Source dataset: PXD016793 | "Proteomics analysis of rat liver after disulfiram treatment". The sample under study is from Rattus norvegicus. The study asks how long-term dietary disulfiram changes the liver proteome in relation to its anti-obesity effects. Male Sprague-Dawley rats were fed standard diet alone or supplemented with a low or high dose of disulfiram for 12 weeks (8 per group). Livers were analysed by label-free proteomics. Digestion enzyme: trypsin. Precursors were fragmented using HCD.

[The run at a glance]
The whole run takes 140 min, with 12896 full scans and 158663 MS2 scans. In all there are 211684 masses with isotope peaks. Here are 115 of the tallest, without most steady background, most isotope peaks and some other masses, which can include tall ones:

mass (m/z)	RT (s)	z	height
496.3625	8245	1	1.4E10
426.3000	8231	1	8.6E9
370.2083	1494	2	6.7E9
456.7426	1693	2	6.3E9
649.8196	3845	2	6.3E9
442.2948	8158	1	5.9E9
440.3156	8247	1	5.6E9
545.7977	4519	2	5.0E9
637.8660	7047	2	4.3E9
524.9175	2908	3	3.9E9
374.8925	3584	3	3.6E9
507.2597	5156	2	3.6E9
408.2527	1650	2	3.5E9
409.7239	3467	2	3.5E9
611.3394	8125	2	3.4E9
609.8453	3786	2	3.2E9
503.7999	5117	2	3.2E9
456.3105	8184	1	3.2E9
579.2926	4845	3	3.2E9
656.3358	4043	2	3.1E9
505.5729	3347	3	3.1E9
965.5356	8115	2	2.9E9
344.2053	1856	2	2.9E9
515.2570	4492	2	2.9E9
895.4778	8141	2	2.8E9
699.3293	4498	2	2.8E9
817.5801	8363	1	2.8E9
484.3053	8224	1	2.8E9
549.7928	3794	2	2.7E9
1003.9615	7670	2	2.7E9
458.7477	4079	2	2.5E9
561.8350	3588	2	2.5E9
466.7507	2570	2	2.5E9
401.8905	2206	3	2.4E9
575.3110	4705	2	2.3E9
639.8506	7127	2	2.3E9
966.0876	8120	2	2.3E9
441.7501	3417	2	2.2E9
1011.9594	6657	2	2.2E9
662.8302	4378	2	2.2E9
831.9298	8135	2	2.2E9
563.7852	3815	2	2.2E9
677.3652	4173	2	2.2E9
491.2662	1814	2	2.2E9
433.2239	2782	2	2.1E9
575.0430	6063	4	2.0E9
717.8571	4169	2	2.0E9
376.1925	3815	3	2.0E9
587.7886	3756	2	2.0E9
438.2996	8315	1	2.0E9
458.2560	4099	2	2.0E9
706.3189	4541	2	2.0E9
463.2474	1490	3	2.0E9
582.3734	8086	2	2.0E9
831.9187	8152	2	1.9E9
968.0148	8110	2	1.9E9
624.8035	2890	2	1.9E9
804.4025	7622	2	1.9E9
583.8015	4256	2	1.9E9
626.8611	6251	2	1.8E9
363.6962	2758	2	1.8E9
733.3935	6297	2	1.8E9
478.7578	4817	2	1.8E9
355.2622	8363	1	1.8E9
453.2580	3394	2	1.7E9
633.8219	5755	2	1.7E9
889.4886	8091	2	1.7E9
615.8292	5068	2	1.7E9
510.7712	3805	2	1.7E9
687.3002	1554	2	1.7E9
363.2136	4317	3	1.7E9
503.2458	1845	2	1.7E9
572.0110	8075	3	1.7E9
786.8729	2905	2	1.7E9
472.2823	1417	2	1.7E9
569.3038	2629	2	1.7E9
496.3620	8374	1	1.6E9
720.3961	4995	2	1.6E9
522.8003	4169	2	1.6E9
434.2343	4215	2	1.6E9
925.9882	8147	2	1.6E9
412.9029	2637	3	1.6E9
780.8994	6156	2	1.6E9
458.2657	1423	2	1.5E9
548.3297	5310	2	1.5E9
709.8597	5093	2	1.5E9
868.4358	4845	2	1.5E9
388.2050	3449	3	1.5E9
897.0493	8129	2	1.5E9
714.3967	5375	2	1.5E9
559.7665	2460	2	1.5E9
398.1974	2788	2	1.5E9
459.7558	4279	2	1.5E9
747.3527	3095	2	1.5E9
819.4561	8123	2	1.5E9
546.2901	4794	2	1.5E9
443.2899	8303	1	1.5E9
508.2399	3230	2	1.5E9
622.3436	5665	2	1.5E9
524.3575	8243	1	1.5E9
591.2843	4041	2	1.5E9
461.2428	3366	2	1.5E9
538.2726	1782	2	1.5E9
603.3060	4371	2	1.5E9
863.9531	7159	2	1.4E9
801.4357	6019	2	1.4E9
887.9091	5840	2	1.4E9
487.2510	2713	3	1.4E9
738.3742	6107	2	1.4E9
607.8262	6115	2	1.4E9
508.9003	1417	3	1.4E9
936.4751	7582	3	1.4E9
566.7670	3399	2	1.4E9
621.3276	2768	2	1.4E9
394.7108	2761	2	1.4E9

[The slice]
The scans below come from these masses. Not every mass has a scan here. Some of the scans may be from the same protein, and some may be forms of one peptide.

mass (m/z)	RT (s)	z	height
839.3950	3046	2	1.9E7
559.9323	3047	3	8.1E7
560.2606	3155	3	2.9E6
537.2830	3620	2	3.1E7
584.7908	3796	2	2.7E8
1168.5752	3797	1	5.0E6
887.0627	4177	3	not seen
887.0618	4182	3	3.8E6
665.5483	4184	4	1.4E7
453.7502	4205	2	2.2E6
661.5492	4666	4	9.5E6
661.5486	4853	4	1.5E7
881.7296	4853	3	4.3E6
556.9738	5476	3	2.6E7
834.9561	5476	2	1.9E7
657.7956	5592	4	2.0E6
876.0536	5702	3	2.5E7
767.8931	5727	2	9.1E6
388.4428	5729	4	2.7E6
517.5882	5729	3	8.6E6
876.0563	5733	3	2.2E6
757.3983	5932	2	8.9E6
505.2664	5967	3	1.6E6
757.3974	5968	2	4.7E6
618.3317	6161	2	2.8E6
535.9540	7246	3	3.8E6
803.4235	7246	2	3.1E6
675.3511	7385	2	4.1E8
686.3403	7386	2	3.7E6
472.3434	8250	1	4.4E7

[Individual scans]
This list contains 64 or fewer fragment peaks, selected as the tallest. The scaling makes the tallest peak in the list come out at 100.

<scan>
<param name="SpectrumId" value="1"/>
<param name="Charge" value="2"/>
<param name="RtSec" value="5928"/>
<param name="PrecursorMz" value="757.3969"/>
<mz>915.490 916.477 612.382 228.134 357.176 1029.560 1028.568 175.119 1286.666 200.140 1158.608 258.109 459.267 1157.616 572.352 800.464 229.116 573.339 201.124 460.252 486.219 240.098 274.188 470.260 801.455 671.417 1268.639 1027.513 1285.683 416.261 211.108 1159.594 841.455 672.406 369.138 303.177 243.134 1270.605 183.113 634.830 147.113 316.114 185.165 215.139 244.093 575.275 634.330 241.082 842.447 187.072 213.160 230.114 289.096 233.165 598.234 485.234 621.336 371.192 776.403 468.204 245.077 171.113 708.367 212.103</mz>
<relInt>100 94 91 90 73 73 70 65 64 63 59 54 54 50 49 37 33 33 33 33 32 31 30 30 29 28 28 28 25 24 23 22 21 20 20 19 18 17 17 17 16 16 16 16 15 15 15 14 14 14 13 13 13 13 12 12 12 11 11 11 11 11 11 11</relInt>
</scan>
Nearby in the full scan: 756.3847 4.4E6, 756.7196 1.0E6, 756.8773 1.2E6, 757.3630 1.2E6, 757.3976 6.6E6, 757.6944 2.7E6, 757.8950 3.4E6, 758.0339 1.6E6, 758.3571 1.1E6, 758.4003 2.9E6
Fragment assignments: IG internal at 171.11, y1 at 175.12, VI-28 internal at 185.17, a2 at 200.14, ID-28 internal at 201.12, b2-17 at 211.11, VI internal at 213.16, EI-28 internal at 215.14, b2 at 228.13, ID internal at 229.12, QQ(+0.98)-28 internal at 230.11, EI internal at 243.13, DE internal at 245.08, QQ(+0.98) internal at 258.11, y2 at 274.19, b3 at 357.18, y4 at 459.27, b4 at 486.22, y5 at 572.35, y11-18(2+) at 634.83, y6 at 671.42, y7 at 800.46, y8 at 915.49, y9 at 1028.57, y10 at 1157.62, y11-18 at 1268.64, y11 at 1286.67
Ranking:
* VQQ(+0.98)EIDEVIGQVR [0.98]
Source protein: Cytochrome P450 2D10 (Cyp2d10, P12939) (or a close relative)

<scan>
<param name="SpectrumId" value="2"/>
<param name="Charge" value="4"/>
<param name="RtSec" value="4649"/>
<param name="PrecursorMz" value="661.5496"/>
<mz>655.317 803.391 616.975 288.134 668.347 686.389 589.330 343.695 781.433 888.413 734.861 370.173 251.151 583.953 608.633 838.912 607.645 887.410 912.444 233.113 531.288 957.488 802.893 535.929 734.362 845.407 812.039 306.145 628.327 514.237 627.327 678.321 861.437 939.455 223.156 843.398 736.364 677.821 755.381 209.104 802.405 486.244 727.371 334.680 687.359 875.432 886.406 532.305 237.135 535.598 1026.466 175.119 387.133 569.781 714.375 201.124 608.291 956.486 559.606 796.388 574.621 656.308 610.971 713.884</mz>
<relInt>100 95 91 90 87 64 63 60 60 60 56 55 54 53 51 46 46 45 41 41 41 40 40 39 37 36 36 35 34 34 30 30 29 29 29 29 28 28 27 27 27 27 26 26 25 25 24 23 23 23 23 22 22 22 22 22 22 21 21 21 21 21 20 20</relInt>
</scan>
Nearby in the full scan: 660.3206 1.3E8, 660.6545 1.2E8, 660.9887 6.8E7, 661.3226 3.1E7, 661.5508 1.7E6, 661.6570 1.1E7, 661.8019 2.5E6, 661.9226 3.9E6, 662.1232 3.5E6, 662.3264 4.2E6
Fragment assignments: y1 at 175.12, y5(2+) at 334.68, b3 at 387.13, y4 at 531.29, y5 at 668.35, y12(2+) at 713.88, y6 at 781.43
Ranking:
* C(+57.02)PEMTDQAHM(+15.99)PYTNAVIHEVQR [0.55]
* C(+57.02)PEM(+15.99)TDQAHMPYTNAVIHEVQR [0.35]
Localization is not certain.
Source protein: Cytochrome P450 2D10 (Cyp2d10, P12939) (or a close relative)

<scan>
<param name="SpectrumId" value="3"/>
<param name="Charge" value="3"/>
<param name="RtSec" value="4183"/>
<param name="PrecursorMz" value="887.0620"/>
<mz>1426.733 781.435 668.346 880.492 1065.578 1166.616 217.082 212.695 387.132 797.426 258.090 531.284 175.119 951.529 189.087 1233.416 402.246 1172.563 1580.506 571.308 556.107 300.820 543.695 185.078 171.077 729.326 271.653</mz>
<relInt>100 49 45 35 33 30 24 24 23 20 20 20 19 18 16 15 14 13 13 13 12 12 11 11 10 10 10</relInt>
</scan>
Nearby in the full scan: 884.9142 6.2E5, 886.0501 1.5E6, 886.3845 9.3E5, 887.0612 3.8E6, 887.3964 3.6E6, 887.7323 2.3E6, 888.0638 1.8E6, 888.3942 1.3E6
Fragment assignments: y1 at 175.12, TD-28 internal at 189.09, TD internal at 217.08, b2 at 258.09, b3 at 387.13, y3 at 402.25, y4 at 531.28, b9(2+) at 543.70, y5 at 668.35, y6 at 781.44, y7 at 880.49, y8 at 951.53, y9 at 1065.58, y10 at 1166.62, b10 at 1233.42, y12 at 1426.73
Ranking:
* C(+57.02)PEM(+15.99)TDQAHM(+15.99)PYTNAVIHEVQR [0.99]
Source protein: Cytochrome P450 2D10 (Cyp2d10, P12939) (or a close relative)

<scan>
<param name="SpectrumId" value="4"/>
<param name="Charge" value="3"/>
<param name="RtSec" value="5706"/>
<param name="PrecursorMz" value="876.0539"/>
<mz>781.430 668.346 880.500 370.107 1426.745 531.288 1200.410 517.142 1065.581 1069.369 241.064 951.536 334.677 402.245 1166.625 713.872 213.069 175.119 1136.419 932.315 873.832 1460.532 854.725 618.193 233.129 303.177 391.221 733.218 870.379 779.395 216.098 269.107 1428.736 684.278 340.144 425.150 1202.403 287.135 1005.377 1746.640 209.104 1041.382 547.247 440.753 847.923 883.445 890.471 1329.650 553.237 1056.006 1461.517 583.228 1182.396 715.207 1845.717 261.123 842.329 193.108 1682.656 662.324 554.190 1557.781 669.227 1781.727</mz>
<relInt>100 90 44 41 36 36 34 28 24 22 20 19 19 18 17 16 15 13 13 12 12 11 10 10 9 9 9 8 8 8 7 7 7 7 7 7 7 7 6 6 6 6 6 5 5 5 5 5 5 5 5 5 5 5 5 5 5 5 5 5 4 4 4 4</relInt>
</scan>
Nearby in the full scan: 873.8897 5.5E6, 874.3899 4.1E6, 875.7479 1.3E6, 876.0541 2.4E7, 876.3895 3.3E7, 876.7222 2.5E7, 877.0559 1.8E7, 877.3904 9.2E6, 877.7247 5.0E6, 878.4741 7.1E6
Compared with scan 3, the neutral mass is about 33.02 Da lighter. Shared peaks include scan 3's y4, y5, y6, y7, y8, y9, y10 and y12. Shifted by that mass: that scan's b10 to 1200.41.
Fragment assignments: y1 at 175.12, AH internal at 209.10, a2 at 213.07, TN internal at 216.10, PY-28 internal at 233.13, b2 at 241.06, PY internal at 261.12, HM internal at 269.11, TNA internal at 287.14, y2 at 303.18, y5(2+) at 334.68, AHM internal at 340.14, b3 at 370.11, y6(2+) at 391.22, y3 at 402.25, y7(2+) at 440.75, b4 at 517.14, y4 at 531.29, PYTNA internal at 547.25, b5-64 at 554.19, b5 at 618.19, y5 at 668.35, y12(2+) at 713.87, b6-18 at 715.21, b6 at 733.22, y13(2+) at 779.40, y6 at 781.43, y14(2+) at 847.92, precursor-64(3+) at 854.73, precursor-17(3+) at 870.38, b15(2+) at 873.83, y7 at 880.50, y15(2+) at 883.45, b8 at 932.32, y8 at 951.54, b9-64 at 1005.38, a9 at 1041.38, y9 at 1065.58, b9 at 1069.37, b10-64 at 1136.42, y10 at 1166.63, b10-18 at 1182.40, b10 at 1200.41, y12 at 1426.75, b12 at 1460.53, y13 at 1557.78, b15-64 at 1682.66, b15 at 1746.64, b16-64 at 1781.73, b16 at 1845.72
Ranking:
* C(+39.99)PEM(+15.99)TDQAHMPYTNAVIHEVQR [0.75]
Source protein: Cytochrome P450 2D10 (Cyp2d10, P12939) (or a close relative), if the peptide is right

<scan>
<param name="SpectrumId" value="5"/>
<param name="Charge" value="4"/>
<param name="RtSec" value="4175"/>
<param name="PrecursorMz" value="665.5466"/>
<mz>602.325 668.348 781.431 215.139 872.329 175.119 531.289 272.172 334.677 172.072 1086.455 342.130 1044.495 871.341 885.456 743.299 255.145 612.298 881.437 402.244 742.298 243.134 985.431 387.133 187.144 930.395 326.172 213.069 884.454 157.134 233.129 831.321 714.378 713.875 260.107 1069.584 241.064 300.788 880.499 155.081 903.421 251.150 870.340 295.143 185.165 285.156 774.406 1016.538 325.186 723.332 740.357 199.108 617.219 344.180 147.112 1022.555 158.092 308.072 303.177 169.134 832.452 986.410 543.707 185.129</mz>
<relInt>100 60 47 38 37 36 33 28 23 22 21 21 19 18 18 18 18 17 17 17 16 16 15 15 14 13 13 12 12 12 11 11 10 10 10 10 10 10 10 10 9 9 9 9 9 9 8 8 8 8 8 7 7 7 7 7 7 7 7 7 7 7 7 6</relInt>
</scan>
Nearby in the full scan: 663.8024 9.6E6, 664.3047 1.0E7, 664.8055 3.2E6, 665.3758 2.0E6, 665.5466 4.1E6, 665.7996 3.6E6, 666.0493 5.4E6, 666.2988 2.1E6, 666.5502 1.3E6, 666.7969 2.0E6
The same neutral mass as scan 3, at another charge and at about the same time. Shared peaks include that scan's b3, b9(2+), y1, y3, y4, y5, y6 and y7.
Fragment assignments: y1-17 at 158.09, y1 at 175.12, NAV internal at 285.16, y2 at 303.18, y5(2+) at 334.68, b3 at 387.13, y3 at 402.24, y4 at 531.29, b9(2+) at 543.71, b10(2+) at 617.22, y5 at 668.35, y12(2+) at 713.88, y12(2+) 13C at 714.38, y6 at 781.43, y7 at 880.50
Ranking:
* C(+57.02)PEM(+15.99)TDQAHM(+15.99)PYTNAVIHEVQR [0.90]
Source protein: Cytochrome P450 2D10 (Cyp2d10, P12939) (or a close relative)

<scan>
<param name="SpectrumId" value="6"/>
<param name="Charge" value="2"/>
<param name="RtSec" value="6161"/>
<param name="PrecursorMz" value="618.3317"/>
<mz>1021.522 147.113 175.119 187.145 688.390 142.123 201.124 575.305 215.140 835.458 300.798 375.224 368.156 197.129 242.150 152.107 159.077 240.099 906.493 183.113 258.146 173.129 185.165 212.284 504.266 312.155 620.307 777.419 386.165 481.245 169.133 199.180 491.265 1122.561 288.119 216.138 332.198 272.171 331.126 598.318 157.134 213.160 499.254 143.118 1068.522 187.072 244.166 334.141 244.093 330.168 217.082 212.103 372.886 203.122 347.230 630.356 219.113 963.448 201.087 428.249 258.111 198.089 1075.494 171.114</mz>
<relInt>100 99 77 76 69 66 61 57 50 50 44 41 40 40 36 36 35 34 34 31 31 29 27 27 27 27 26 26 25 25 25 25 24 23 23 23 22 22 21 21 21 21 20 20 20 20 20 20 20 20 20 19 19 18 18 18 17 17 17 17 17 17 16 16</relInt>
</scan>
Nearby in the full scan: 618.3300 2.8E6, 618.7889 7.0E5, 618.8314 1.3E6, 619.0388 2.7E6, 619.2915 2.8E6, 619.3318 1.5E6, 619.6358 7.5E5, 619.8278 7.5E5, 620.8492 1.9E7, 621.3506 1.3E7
Fragment assignments: y1 at 147.11, a2 at 187.15, b2-18 at 197.13, b2 at 215.14, y2-18 at 258.15, TDA internal at 288.12, b3-18 at 312.16, b3 at 330.17, AFL internal at 332.20, DAF internal at 334.14, y3 at 375.22, y4 at 504.27, y5 at 575.31, y6 at 688.39, y7 at 835.46, y8 at 906.49, y9 at 1021.52, y10 at 1122.56
Ranking:
* LTDAFLAEVEK [0.99]
Source protein: Cytochrome P450 2D10 (Cyp2d10, P12939) (or a close relative)

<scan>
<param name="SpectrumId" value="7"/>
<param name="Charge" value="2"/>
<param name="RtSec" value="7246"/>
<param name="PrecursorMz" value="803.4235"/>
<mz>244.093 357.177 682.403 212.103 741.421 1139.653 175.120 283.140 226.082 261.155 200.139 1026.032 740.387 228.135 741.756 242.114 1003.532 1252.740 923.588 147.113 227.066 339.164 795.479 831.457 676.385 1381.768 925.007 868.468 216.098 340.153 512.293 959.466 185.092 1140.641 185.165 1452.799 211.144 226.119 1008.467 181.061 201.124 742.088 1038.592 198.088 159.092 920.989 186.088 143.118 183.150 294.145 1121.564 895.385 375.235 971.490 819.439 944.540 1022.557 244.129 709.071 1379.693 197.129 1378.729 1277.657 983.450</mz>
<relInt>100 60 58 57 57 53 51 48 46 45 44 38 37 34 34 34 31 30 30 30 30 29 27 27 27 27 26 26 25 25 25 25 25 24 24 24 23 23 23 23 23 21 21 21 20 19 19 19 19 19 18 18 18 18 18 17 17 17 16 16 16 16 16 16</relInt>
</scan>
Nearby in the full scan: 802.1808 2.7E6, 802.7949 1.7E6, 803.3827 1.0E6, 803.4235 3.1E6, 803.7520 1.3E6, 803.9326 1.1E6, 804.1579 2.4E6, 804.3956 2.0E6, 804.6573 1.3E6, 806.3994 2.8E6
Fragment assignments: y1 at 147.11, a2 at 200.14, y2-17 at 201.12, b2 at 228.14, y7 at 831.46, y8 at 944.54, y12 at 1378.73
Ranking:
* NLTDAFLAEVEK(+57.02)AK [0.30]
Source protein: Cytochrome P450 2D10 (Cyp2d10, P12939) (or a close relative), if the peptide is right

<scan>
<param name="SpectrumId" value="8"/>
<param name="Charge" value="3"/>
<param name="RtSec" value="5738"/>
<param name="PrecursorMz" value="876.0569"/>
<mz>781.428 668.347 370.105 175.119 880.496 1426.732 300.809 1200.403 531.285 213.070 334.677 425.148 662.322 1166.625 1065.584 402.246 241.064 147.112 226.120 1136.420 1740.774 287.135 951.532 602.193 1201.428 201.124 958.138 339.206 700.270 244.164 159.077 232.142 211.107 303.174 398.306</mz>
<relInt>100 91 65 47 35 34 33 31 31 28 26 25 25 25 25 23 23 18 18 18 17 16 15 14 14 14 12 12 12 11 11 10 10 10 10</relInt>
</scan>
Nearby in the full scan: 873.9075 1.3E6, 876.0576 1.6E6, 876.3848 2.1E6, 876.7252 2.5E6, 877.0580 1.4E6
Relative to scan 5, the neutral mass is about 33.01 Da lighter. Shared peaks include that scan's y1, y2, y3, y4, y5, y5(2+), y6 and y7.
Fragment assignments: y1 at 175.12, a2 at 213.07, b2 at 241.06, TNA internal at 287.14, y2 at 303.17, y5(2+) at 334.68, b3 at 370.11, y3 at 402.25, y4 at 531.29, b5 at 602.19, y5 at 668.35, y6 at 781.43, y7 at 880.50, y8 at 951.53, y9 at 1065.58, y10 at 1166.63, b10 at 1200.40, y12 at 1426.73
Ranking:
* C(+39.99)PEMTDQAHM(+15.99)PYTNAVIHEVQR [0.60]
* C(+39.99)PEM(+15.99)TDQAHMPYTNAVIHEVQR [0.10]
Localization is not certain.
Source protein: Cytochrome P450 2D10 (Cyp2d10, P12939) (or a close relative), if the peptide is right

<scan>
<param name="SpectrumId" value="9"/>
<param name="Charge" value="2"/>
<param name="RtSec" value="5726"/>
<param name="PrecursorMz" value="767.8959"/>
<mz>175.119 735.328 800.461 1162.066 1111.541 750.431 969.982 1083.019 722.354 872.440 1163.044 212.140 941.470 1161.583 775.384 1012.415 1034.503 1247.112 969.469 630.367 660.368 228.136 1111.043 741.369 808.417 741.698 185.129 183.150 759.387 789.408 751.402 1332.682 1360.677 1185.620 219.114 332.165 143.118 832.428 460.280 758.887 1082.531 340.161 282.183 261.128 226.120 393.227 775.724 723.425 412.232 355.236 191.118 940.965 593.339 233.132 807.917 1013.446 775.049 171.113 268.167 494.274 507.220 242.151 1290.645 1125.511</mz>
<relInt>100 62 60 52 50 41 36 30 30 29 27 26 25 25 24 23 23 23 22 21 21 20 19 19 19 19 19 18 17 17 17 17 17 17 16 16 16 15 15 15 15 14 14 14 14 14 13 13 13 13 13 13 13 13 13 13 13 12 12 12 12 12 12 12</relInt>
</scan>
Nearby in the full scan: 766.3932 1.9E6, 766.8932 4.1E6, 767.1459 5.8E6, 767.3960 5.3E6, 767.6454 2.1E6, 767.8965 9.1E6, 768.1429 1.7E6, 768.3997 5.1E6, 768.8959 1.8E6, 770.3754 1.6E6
Fragment assignments: nothing assigned
Ranking: unknown

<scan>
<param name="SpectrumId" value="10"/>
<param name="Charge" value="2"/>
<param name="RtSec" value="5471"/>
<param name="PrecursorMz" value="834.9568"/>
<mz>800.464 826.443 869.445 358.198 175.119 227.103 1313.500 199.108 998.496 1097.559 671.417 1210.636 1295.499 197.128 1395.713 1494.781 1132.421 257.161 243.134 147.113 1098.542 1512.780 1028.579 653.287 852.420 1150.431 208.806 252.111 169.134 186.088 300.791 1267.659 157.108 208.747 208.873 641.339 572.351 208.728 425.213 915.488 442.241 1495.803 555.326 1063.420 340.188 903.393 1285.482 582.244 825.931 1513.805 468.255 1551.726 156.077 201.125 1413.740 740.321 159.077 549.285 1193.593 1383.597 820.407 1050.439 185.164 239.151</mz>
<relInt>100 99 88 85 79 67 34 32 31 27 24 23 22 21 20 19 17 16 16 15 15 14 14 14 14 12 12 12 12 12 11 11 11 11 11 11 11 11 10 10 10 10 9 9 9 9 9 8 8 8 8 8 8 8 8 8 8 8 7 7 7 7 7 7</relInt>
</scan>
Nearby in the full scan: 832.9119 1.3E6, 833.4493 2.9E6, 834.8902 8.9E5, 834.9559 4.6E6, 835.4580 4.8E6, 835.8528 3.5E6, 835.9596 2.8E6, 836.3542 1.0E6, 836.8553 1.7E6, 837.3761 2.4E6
Relative to scan 1, this peptide measures about 155.12 Da heavier. The peaks in common include that scan's y1, y5, y6, y7, y8 and y9. Shifted by that mass: scan 1's b4 to 641.34 (b5 here).
Fragment assignments: y1-18 at 157.11, y1 at 175.12, GQ internal at 186.09, b2-17 at 239.15, EI internal at 243.13, y2-17 at 257.16, y4-17 at 442.24, b9(2+) at 549.29, y5-17 at 555.33, y5 at 572.35, b5 at 641.34, y6 at 671.42, y7 at 800.46, precursor-17(2+) at 826.44, b7-17 at 852.42, b7 at 869.45, y8 at 915.49, b8 at 998.50, y9 at 1028.58, b9 at 1097.56, b10-17 at 1193.59, b10 at 1210.64, b11 at 1267.66, b12 at 1395.71, y12 at 1413.74, b13 at 1494.78, y13-17 at 1495.80, y13 at 1512.78
Ranking:
* RVQQEIDEVIGQVR [0.99]
Source protein: Cytochrome P450 2D10 (Cyp2d10, P12939) (or a close relative)

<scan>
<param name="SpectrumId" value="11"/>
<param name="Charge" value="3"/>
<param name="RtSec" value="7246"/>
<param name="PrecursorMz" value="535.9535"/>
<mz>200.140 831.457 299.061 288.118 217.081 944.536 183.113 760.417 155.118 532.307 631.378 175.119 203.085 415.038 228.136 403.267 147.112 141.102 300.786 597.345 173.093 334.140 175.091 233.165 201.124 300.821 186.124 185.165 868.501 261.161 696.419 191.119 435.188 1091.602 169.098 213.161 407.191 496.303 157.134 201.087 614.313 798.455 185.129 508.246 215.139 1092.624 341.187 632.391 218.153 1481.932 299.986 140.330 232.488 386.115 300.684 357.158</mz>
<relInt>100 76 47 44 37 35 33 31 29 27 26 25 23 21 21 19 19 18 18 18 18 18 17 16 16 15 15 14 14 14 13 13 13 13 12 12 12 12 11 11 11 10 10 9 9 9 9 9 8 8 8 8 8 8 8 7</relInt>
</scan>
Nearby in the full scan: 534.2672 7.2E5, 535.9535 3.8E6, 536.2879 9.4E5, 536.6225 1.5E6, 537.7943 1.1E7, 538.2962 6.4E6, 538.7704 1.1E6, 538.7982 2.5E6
Fragment assignments: y1 at 147.11, a2 at 200.14, y2-17 at 201.12, y2 at 218.15, b2 at 228.14, TDA internal at 288.12, DAF internal at 334.14, y3 at 403.27, TDAF internal at 435.19, y4 at 532.31, y5 at 631.38, y6 at 760.42, y7 at 831.46, y8 at 944.54, y9 at 1091.60
Ranking:
* NLTDAFLAEVEK(+57.02)AK [0.75]
Source protein: Cytochrome P450 2D10 (Cyp2d10, P12939) (or a close relative), if the peptide is right

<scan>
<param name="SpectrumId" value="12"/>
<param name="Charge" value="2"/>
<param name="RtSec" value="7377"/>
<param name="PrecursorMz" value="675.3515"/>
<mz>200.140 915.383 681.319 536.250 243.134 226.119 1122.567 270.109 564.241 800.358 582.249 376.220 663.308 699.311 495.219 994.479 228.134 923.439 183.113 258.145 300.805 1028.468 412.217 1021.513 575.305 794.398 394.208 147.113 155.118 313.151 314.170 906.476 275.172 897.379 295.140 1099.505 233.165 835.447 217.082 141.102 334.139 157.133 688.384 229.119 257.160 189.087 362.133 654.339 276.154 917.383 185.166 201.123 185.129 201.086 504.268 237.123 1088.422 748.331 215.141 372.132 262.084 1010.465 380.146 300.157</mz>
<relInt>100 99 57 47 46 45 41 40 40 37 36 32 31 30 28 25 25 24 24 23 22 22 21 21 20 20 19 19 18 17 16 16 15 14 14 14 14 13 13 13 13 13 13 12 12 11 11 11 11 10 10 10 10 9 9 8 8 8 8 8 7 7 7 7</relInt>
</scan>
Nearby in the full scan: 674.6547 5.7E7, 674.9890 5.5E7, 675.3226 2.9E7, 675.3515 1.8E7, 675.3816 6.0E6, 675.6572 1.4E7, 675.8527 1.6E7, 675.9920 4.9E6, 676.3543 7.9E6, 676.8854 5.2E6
Compared with scan 6, this peptide measures about 114.04 Da heavier. The peaks in common include that scan's y1, y4, y5, y6, y7, y8, y9 and y10.
Fragment assignments: y1 at 147.11, a2 at 200.14, b2 at 228.13, y2-18 at 258.15, y2 at 276.15, AEV internal at 300.16, LAE internal at 314.17, DAF internal at 334.14, y4 at 504.27, y5 at 575.31, y6 at 688.38, y7 at 835.45, y8 at 906.48, y9 at 1021.51, y10 at 1122.57
Ranking:
* NLTDAFLAEVEK [0.99]
Source protein: Cytochrome P450 2D10 (Cyp2d10, P12939) (or a close relative)

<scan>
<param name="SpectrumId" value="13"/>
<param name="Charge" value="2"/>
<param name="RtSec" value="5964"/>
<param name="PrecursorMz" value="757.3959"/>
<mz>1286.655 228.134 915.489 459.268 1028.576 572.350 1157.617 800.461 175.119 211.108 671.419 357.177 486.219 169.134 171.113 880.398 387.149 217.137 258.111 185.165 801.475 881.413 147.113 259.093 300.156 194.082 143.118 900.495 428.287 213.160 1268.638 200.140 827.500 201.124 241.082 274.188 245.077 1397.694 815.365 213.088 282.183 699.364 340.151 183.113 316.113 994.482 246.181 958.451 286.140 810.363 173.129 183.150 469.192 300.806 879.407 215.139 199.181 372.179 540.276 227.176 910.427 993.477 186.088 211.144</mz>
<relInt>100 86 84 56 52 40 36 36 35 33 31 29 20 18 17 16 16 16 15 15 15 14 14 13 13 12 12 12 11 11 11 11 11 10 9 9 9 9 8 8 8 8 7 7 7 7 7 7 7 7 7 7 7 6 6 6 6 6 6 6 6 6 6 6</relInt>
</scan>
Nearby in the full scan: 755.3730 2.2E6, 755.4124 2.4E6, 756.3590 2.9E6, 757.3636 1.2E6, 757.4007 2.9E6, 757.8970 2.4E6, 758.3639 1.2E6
The same precursor as scan 1. Recurring here: scan 1's y4, y5, y6, y7, y8, y9, y10 and y11.
Fragment assignments: IG-28 internal at 143.12, IG internal at 171.11, y1 at 175.12, VI-28 internal at 185.17, GQ internal at 186.09, a2 at 200.14, b2-17 at 211.11, VI internal at 213.16, b2 at 228.13, Q(+0.98)E-18 internal at 241.08, DE internal at 245.08, Q(+0.98)E internal at 259.09, y2 at 274.19, b3-17 at 340.15, b3 at 357.18, Q(+0.98)EI internal at 372.18, QQ(+0.98)E internal at 387.15, y4 at 459.27, b4-17 at 469.19, b4 at 486.22, y5 at 572.35, y6 at 671.42, y7 at 800.46, y8 at 915.49, y9 at 1028.58, y10 at 1157.62, y11-18 at 1268.64, y11 at 1286.66, y12-17 at 1397.69
Ranking:
* VQQ(+0.98)EIDEVIGQVR [0.99]
Source protein: Cytochrome P450 2D10 (Cyp2d10, P12939) (or a close relative)

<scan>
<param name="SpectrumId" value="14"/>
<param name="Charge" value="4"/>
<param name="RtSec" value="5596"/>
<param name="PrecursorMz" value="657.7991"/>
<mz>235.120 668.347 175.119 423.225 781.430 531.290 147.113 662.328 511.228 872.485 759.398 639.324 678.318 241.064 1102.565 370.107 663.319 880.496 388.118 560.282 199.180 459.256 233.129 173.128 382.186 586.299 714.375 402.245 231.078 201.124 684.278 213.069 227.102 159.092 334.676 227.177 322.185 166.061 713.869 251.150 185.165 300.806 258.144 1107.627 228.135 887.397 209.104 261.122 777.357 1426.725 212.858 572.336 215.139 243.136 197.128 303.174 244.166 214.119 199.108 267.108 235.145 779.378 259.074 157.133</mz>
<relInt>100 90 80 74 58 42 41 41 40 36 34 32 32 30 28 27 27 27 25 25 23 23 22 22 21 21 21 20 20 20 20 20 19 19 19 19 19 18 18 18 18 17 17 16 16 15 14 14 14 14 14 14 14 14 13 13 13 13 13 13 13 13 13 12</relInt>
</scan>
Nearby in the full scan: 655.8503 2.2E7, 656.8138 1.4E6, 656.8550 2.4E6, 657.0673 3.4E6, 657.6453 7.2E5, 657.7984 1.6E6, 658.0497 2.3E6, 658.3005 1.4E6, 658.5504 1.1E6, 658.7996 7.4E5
Fragment assignments: y1 at 175.12, y2 at 303.17, y5(2+) at 334.68, y3 at 402.25, y4 at 531.29, y5 at 668.35, y12(2+) at 713.87, y12(2+) 13C at 714.38, y6 at 781.43, y7 at 880.50, y12 at 1426.73
Ranking:
* C(+57.02)PEMTDQAHMPYTNAVIHEVQR via the M+1 peak [0.75]
* C(+57.02)PEMTDQ(+0.98)AHMPYTNAVIHEVQR [0.10]
The 1 Da shift has two readings: isotope or deamidation.
Source protein: Cytochrome P450 2D10 (Cyp2d10, P12939) (or a close relative)

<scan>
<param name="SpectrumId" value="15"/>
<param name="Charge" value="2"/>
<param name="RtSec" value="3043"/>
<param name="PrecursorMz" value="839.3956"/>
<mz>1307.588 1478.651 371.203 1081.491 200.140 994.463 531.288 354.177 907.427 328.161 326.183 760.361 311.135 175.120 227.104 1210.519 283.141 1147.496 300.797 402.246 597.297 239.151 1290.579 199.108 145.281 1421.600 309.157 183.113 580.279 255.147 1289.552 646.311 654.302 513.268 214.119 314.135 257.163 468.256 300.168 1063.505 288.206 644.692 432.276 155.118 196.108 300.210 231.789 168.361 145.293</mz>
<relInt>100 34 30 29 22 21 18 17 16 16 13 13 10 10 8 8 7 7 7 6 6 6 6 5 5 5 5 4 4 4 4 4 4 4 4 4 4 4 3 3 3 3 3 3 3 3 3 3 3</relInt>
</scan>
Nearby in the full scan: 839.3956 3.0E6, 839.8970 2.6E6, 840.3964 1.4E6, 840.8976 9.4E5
Fragment assignments: y1 at 175.12, b2-17 at 183.11, PE-28 internal at 199.11, b2 at 200.14, PE internal at 227.10, b3-18 at 239.15, b3 at 257.16, y2 at 288.21, KGN internal at 300.17, PES internal at 314.14, b4-17 at 354.18, b4 at 371.20, y3 at 402.25, b5 at 468.26, y4-18 at 513.27, y4 at 531.29, b6-17 at 580.28, b6 at 597.30, y5 at 646.31, y11(2+) at 654.30, y6 at 760.36, y7 at 907.43, y8 at 994.46, y9 at 1081.49, b11 at 1147.50, y10 at 1210.52, y11-18 at 1289.55, y11-17 at 1290.58, y11 at 1307.59, y13 at 1478.65
Ranking:
* AKGNPESSFNDENLR [0.99]
Source protein: Cytochrome P450 2D10 (Cyp2d10, P12939) (or a close relative)

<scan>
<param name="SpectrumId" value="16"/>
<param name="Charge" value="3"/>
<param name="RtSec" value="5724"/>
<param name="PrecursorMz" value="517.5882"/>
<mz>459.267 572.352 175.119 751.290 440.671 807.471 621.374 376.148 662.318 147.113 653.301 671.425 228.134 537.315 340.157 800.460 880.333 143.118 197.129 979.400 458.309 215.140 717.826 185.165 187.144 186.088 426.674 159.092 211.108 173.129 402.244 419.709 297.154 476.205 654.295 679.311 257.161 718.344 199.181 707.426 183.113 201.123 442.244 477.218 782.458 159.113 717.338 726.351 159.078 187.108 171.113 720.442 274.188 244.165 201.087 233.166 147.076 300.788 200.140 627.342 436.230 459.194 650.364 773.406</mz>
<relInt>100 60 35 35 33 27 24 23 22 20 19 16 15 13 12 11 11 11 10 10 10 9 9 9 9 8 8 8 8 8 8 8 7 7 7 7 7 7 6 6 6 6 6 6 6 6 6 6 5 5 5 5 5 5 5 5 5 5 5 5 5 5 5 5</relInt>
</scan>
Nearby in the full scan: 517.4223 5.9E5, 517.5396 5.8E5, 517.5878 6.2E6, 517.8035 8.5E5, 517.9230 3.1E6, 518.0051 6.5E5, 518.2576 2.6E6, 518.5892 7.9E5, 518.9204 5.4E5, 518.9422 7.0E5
Compared with scan 1, this peptide measures about 36.96 Da heavier. The peaks in common include that scan's b2, y1, y2, y4, y5, y6 and y7.
Fragment assignments: IG-28 internal at 143.12, IG internal at 171.11, y1 at 175.12, GQ internal at 186.09, a2 at 200.14, b2-17 at 211.11, b2 at 228.13, y2-17 at 257.16, y2 at 274.19, y3 at 402.24, y4-17 at 442.24, y4 at 459.27, y8(2+) at 477.22, y5 at 572.35, y11-18(2+) at 653.30, y11(2+) at 662.32, y6 at 671.43, y12-18(2+) at 717.34, y12-17(2+) at 717.83, y12(2+) at 726.35, b6 at 751.29, y7-18 at 782.46, y7 at 800.46, b7 at 880.33, b8 at 979.40
Ranking:
* VQQEIDEVIGQVR + a calcium ion in place of two protons (+37.947 Da) (site open) [0.90]
Source protein: Cytochrome P450 2D10 (Cyp2d10, P12939) (or a close relative)

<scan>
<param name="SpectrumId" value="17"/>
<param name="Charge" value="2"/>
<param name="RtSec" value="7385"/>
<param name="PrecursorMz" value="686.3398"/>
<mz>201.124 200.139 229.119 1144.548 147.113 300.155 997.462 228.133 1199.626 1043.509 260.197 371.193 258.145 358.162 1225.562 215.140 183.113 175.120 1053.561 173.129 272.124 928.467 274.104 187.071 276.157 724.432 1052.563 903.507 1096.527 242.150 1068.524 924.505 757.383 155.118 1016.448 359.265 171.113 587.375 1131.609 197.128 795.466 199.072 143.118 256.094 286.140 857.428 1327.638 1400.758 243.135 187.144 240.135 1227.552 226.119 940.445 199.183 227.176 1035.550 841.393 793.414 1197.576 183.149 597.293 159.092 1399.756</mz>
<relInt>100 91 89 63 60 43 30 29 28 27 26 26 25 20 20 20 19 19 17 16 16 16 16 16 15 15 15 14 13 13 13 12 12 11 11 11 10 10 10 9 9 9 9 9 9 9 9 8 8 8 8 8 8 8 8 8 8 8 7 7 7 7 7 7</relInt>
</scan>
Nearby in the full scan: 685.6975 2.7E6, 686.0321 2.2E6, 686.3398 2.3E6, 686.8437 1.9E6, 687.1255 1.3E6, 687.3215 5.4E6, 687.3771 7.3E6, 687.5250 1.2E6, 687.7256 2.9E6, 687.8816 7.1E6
Compared with scan 12, the neutral mass is about 21.98 Da heavier. Shared peaks include that scan's b2, y1 and y2. Moved by the same mass: scan 12's y5 to 597.29, y7 to 857.43, y8 to 928.47, y9 to 1043.51, y10 to 1144.55.
Fragment assignments: y1 at 147.11, a2 at 200.14, b2 at 228.13, y2-18 at 258.15, y2 at 276.16, y5 at 597.29, b7-18 at 757.38, y7 at 857.43, y8 at 928.47, b9 at 997.46, y9 at 1043.51, b10 at 1096.53, y10 at 1144.55, a11 at 1197.58, b11 at 1225.56
Ranking:
* NLTDAFLAEVEK with a sodium ion in place of a proton (+21.982 Da) (unlocalised) [0.90]
Source protein: Cytochrome P450 2D10 (Cyp2d10, P12939) (or a close relative)

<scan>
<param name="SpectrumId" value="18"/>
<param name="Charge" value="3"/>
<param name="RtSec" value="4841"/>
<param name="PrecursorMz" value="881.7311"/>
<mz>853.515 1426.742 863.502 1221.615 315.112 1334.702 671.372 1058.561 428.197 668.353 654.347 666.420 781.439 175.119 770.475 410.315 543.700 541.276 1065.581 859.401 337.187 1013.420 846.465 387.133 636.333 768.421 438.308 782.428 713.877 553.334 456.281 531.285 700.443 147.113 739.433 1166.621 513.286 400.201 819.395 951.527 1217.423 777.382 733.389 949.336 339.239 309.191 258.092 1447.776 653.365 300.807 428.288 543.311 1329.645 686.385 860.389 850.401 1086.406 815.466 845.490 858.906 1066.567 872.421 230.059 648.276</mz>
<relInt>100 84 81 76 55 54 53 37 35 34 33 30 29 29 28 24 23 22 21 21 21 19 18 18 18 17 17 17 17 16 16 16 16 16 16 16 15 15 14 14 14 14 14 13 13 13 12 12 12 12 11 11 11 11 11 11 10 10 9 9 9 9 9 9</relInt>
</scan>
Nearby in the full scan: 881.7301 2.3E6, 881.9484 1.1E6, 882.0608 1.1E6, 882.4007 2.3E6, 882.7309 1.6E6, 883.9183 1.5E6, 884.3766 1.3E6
Compared with scan 5, the neutral mass is about 15.99 Da lighter. Shared peaks include that scan's b3, b9(2+), y1, y4, y5, y6 and y12(2+).
Fragment assignments: y1 at 175.12, b2 at 258.09, b3 at 387.13, y4-18 at 513.29, y4 at 531.29, b9(2+) at 543.70, y5 at 668.35, y12(2+) at 713.88, y6 at 781.44, b8 at 949.34, y8 at 951.53, y9 at 1065.58, b9 at 1086.41, y10 at 1166.62, b10 at 1217.42, y12 at 1426.74
Ranking:
* C(+57.02)PEM(+15.99)TDQAHMPYTNAVIHEVQR [0.98]
Source protein: Cytochrome P450 2D10 (Cyp2d10, P12939) (or a close relative)

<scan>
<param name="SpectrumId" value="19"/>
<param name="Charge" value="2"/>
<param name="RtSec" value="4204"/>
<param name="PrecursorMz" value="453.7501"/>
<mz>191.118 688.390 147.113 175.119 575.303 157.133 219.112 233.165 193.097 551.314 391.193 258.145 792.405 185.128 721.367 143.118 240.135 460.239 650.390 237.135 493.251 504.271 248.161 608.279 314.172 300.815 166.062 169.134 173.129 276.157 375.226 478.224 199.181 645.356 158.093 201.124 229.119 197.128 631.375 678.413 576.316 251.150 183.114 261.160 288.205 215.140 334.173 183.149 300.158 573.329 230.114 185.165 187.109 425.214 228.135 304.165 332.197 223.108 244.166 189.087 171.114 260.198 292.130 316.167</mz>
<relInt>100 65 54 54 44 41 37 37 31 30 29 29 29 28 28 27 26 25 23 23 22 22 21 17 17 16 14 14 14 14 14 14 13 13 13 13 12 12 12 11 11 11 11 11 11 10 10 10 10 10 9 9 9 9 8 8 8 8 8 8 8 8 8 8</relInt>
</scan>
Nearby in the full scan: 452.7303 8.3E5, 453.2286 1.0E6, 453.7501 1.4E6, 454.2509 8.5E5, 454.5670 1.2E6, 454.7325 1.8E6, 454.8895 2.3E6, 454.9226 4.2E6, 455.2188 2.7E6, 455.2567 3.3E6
Against scan 6, the neutral mass is about 329.16 Da lighter. Shared peaks include scan 6's y1, y3, y4, y5 and y6.
Fragment assignments: y1 at 147.11, a2 at 191.12, b2 at 219.11, y2-18 at 258.15, y2 at 276.16, AEV internal at 300.16, LAE internal at 314.17, b3 at 332.20, y3 at 375.23, y4 at 504.27, y5 at 575.30, y6 at 688.39
Ranking:
* AFLAEVEK [0.99]
Source protein: Cytochrome P450 2D10 (Cyp2d10, P12939) (or a close relative)

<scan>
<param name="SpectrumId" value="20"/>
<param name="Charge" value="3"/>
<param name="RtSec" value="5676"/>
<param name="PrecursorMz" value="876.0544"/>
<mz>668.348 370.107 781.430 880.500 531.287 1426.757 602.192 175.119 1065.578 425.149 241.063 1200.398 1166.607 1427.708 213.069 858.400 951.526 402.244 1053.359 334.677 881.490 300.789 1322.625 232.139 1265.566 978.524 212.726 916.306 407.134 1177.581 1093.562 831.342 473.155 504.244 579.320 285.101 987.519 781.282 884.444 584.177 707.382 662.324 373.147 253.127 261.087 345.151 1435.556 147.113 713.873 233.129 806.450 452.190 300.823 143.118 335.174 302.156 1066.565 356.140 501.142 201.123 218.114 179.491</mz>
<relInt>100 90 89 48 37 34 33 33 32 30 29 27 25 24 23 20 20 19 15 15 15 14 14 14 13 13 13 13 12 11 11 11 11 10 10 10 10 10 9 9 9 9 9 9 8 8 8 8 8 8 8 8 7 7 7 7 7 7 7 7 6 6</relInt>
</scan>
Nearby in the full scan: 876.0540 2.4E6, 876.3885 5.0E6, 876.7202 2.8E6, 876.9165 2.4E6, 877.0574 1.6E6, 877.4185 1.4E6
Relative to scan 18, this peptide measures about 17.03 Da lighter. The peaks in common include scan 18's y4, y5, y6, y8, y9, y10, y12 and y12(2+). Moved by the same mass: that scan's b2 to 241.06, b3 to 370.11, b10 to 1200.40.
Fragment assignments: y1 at 175.12, a2 at 213.07, b2 at 241.06, EM internal at 261.09, HM(+15.99) internal at 285.10, y5(2+) at 334.68, AHM(+15.99) internal at 356.14, b3 at 370.11, y3 at 402.24, DQAH internal at 452.19, b4 at 501.14, y4 at 531.29, b5-18 at 584.18, b5 at 602.19, y5 at 668.35, y12(2+) at 713.87, b13(2+) at 781.28, y6 at 781.43, y7 at 880.50, b8 at 916.31, y8 at 951.53, b9 at 1053.36, y9 at 1065.58, y10 at 1166.61, b10 at 1200.40, y12 at 1426.76
Ranking:
* C(+39.99)PEMTDQAHM(+15.99)PYTNAVIHEVQR [0.70]
Source protein: Cytochrome P450 2D10 (Cyp2d10, P12939) (or a close relative), if the peptide is right

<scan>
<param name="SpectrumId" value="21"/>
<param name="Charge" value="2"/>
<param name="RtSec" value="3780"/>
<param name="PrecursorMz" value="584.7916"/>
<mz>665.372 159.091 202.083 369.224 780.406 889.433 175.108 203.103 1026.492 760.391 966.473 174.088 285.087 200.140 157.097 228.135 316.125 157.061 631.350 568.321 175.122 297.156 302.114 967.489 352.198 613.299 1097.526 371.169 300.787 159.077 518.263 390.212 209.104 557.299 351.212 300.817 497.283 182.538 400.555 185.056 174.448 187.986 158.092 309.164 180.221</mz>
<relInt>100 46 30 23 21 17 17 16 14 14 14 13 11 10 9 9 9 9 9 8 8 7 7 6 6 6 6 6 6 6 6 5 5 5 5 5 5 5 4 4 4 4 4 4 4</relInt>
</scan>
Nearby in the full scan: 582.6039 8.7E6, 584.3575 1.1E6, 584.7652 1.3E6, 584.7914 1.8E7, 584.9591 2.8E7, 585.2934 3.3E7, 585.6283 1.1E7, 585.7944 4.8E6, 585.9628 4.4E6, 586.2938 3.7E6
Fragment assignments: y1-17 at 158.09, imm W at 159.09, a2 at 175.11, y1 at 175.12, b2 at 203.10, PAQ internal at 297.16, WD internal at 302.11, y3-18 at 351.21, y3-17 at 352.20, y3 at 369.22, b3-18 at 371.17, y4 at 497.28, y5 at 568.32, y6 at 665.37, y7 at 780.41, y8 at 966.47
Ranking:
* TTWDPAQPPR [0.99]
Source protein: Cytochrome P450 2D10 (Cyp2d10, P12939) (or a close relative)

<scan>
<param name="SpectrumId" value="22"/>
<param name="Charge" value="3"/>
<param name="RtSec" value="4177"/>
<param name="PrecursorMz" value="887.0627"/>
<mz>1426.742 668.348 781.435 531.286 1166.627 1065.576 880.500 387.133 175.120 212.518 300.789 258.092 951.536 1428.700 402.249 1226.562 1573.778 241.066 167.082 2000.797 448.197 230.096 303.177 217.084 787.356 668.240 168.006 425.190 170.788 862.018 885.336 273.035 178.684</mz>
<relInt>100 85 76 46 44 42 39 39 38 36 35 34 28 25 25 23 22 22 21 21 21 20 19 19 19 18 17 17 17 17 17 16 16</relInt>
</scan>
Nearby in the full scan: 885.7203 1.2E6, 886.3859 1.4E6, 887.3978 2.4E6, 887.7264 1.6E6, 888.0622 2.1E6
Same precursor as scan 3 and at about the same time. The peaks in common include that scan's y4, y5, y6, y7, y8, y9, y10 and y12.
Fragment assignments: y1 at 175.12, TD internal at 217.08, a2 at 230.10, b2 at 258.09, y2 at 303.18, b3 at 387.13, y3 at 402.25, y4 at 531.29, y5 at 668.35, y6 at 781.44, y7 at 880.50, b8-64 at 885.34, y8 at 951.54, y9 at 1065.58, y10 at 1166.63, y12 at 1426.74, y13 at 1573.78
Ranking:
* C(+57.02)PEM(+15.99)TDQAHM(+15.99)PYTNAVIHEVQR [0.99]
Source protein: Cytochrome P450 2D10 (Cyp2d10, P12939) (or a close relative)

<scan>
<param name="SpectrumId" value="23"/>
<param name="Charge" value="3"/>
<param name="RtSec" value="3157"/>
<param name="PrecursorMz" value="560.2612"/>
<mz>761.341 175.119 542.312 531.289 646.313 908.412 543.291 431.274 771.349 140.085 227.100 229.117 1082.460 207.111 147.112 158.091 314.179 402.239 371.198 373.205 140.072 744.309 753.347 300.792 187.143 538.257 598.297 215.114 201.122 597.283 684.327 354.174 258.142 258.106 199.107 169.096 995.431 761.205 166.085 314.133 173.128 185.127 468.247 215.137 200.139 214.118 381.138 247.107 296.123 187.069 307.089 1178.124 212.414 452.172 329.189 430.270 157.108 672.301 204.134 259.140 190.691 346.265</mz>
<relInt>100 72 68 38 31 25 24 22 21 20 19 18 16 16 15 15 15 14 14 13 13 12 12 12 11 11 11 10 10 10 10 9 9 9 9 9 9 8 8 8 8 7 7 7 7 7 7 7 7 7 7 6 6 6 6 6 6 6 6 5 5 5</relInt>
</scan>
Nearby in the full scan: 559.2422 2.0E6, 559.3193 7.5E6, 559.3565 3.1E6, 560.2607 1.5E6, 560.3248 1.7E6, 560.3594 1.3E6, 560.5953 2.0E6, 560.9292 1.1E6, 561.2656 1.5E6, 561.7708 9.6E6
Against scan 15, this peptide measures about 0.99 Da heavier. Shared peaks include that scan's b2, b4, b5, y1, y3, y4 and y5. Moved by the same mass: that scan's y6 to 761.34, y7 to 908.41, y8 to 995.43, y9 to 1082.46.
Fragment assignments: y1-18 at 157.11, y1-17 at 158.09, y1 at 175.12, PE-28 internal at 199.11, b2 at 200.14, PE internal at 227.10, PES-18 internal at 296.12, PES internal at 314.13, b4-17 at 354.17, b4 at 371.20, y3 at 402.24, b5 at 468.25, y4 at 531.29, y5 at 646.31, b7 at 684.33, y6-17 at 744.31, b8-18 at 753.35, y6 at 761.34, b8 at 771.35, y7 at 908.41, y8 at 995.43, y9 at 1082.46
Ranking:
* AKGNPESSFN(+0.98)DENLR [0.99]
Source protein: Cytochrome P450 2D10 (Cyp2d10, P12939) (or a close relative)

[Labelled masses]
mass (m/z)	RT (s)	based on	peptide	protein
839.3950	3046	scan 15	AKGNPESSFNDENLR	Cyp2d10 (or a close relative)
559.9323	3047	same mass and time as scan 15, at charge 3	AKGNPESSFNDENLR	Cyp2d10 (or a close relative)
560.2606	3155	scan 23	AKGNPESSFN(+0.98)DENLR	Cyp2d10 (or a close relative)
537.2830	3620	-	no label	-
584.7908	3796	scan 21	TTWDPAQPPR	Cyp2d10 (or a close relative)
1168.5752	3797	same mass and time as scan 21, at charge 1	TTWDPAQPPR	Cyp2d10 (or a close relative)
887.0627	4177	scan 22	C(+57.02)PEM(+15.99)TDQAHM(+15.99)PYTNAVIHEVQR	Cyp2d10 (or a close relative)
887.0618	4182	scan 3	C(+57.02)PEM(+15.99)TDQAHM(+15.99)PYTNAVIHEVQR	Cyp2d10 (or a close relative)
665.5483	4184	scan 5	C(+57.02)PEM(+15.99)TDQAHM(+15.99)PYTNAVIHEVQR	Cyp2d10 (or a close relative)
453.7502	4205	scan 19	AFLAEVEK	Cyp2d10 (or a close relative)
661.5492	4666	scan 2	C(+57.02)PEMTDQAHM(+15.99)PYTNAVIHEVQR (site uncertain)	Cyp2d10 (or a close relative)
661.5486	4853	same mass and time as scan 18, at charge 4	C(+57.02)PEM(+15.99)TDQAHMPYTNAVIHEVQR	Cyp2d10 (or a close relative)
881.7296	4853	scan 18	C(+57.02)PEM(+15.99)TDQAHMPYTNAVIHEVQR	Cyp2d10 (or a close relative)
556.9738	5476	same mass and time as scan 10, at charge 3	RVQQEIDEVIGQVR	Cyp2d10 (or a close relative)
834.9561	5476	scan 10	RVQQEIDEVIGQVR	Cyp2d10 (or a close relative)
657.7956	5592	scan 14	C(+57.02)PEMTDQAHMPYTNAVIHEVQR via the M+1 peak (uncertain)	Cyp2d10 (or a close relative)
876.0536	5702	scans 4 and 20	C(+39.99)PEM(+15.99)TDQAHMPYTNAVIHEVQR (uncertain)	Cyp2d10 (or a close relative), if the peptide is right
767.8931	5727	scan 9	no label	-
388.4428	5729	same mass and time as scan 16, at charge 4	VQQEIDEVIGQVR with a calcium ion in place of two protons (+37.947 Da) (unlocalised)	Cyp2d10 (or a close relative)
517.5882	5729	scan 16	VQQEIDEVIGQVR plus a calcium ion in place of two protons (+37.947 Da), site not determined	Cyp2d10 (or a close relative)
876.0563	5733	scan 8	C(+39.99)PEMTDQAHM(+15.99)PYTNAVIHEVQR (uncertain)	Cyp2d10 (or a close relative), if the peptide is right
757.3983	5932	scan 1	VQQ(+0.98)EIDEVIGQVR	Cyp2d10 (or a close relative)
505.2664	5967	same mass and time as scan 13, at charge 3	VQQ(+0.98)EIDEVIGQVR	Cyp2d10 (or a close relative)
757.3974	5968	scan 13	VQQ(+0.98)EIDEVIGQVR	Cyp2d10 (or a close relative)
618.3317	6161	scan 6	LTDAFLAEVEK	Cyp2d10 (or a close relative)
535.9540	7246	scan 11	NLTDAFLAEVEK(+57.02)AK (uncertain)	Cyp2d10 (or a close relative), if the peptide is right
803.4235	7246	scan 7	NLTDAFLAEVEK(+57.02)AK (only a guess)	Cyp2d10 (or a close relative), if the peptide is right
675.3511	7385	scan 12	NLTDAFLAEVEK	Cyp2d10 (or a close relative)
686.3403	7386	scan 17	NLTDAFLAEVEK with a sodium ion in place of a proton (+21.982 Da) (unlocalised)	Cyp2d10 (or a close relative)
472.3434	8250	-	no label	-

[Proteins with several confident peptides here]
- Scans 1, 2, 3, 5, 6, 10, 12, 13, 14, 15, 16, 17, 18, 19, 21, 22 and 23: 8 peptides of Cytochrome P450 2D10 (Cyp2d10, P12939). These scans cover residues 263-299 and 333-368 of its 504 residues. Each could also come from a close relative. Scans 4, 7, 8, 11 and 20 may belong here too.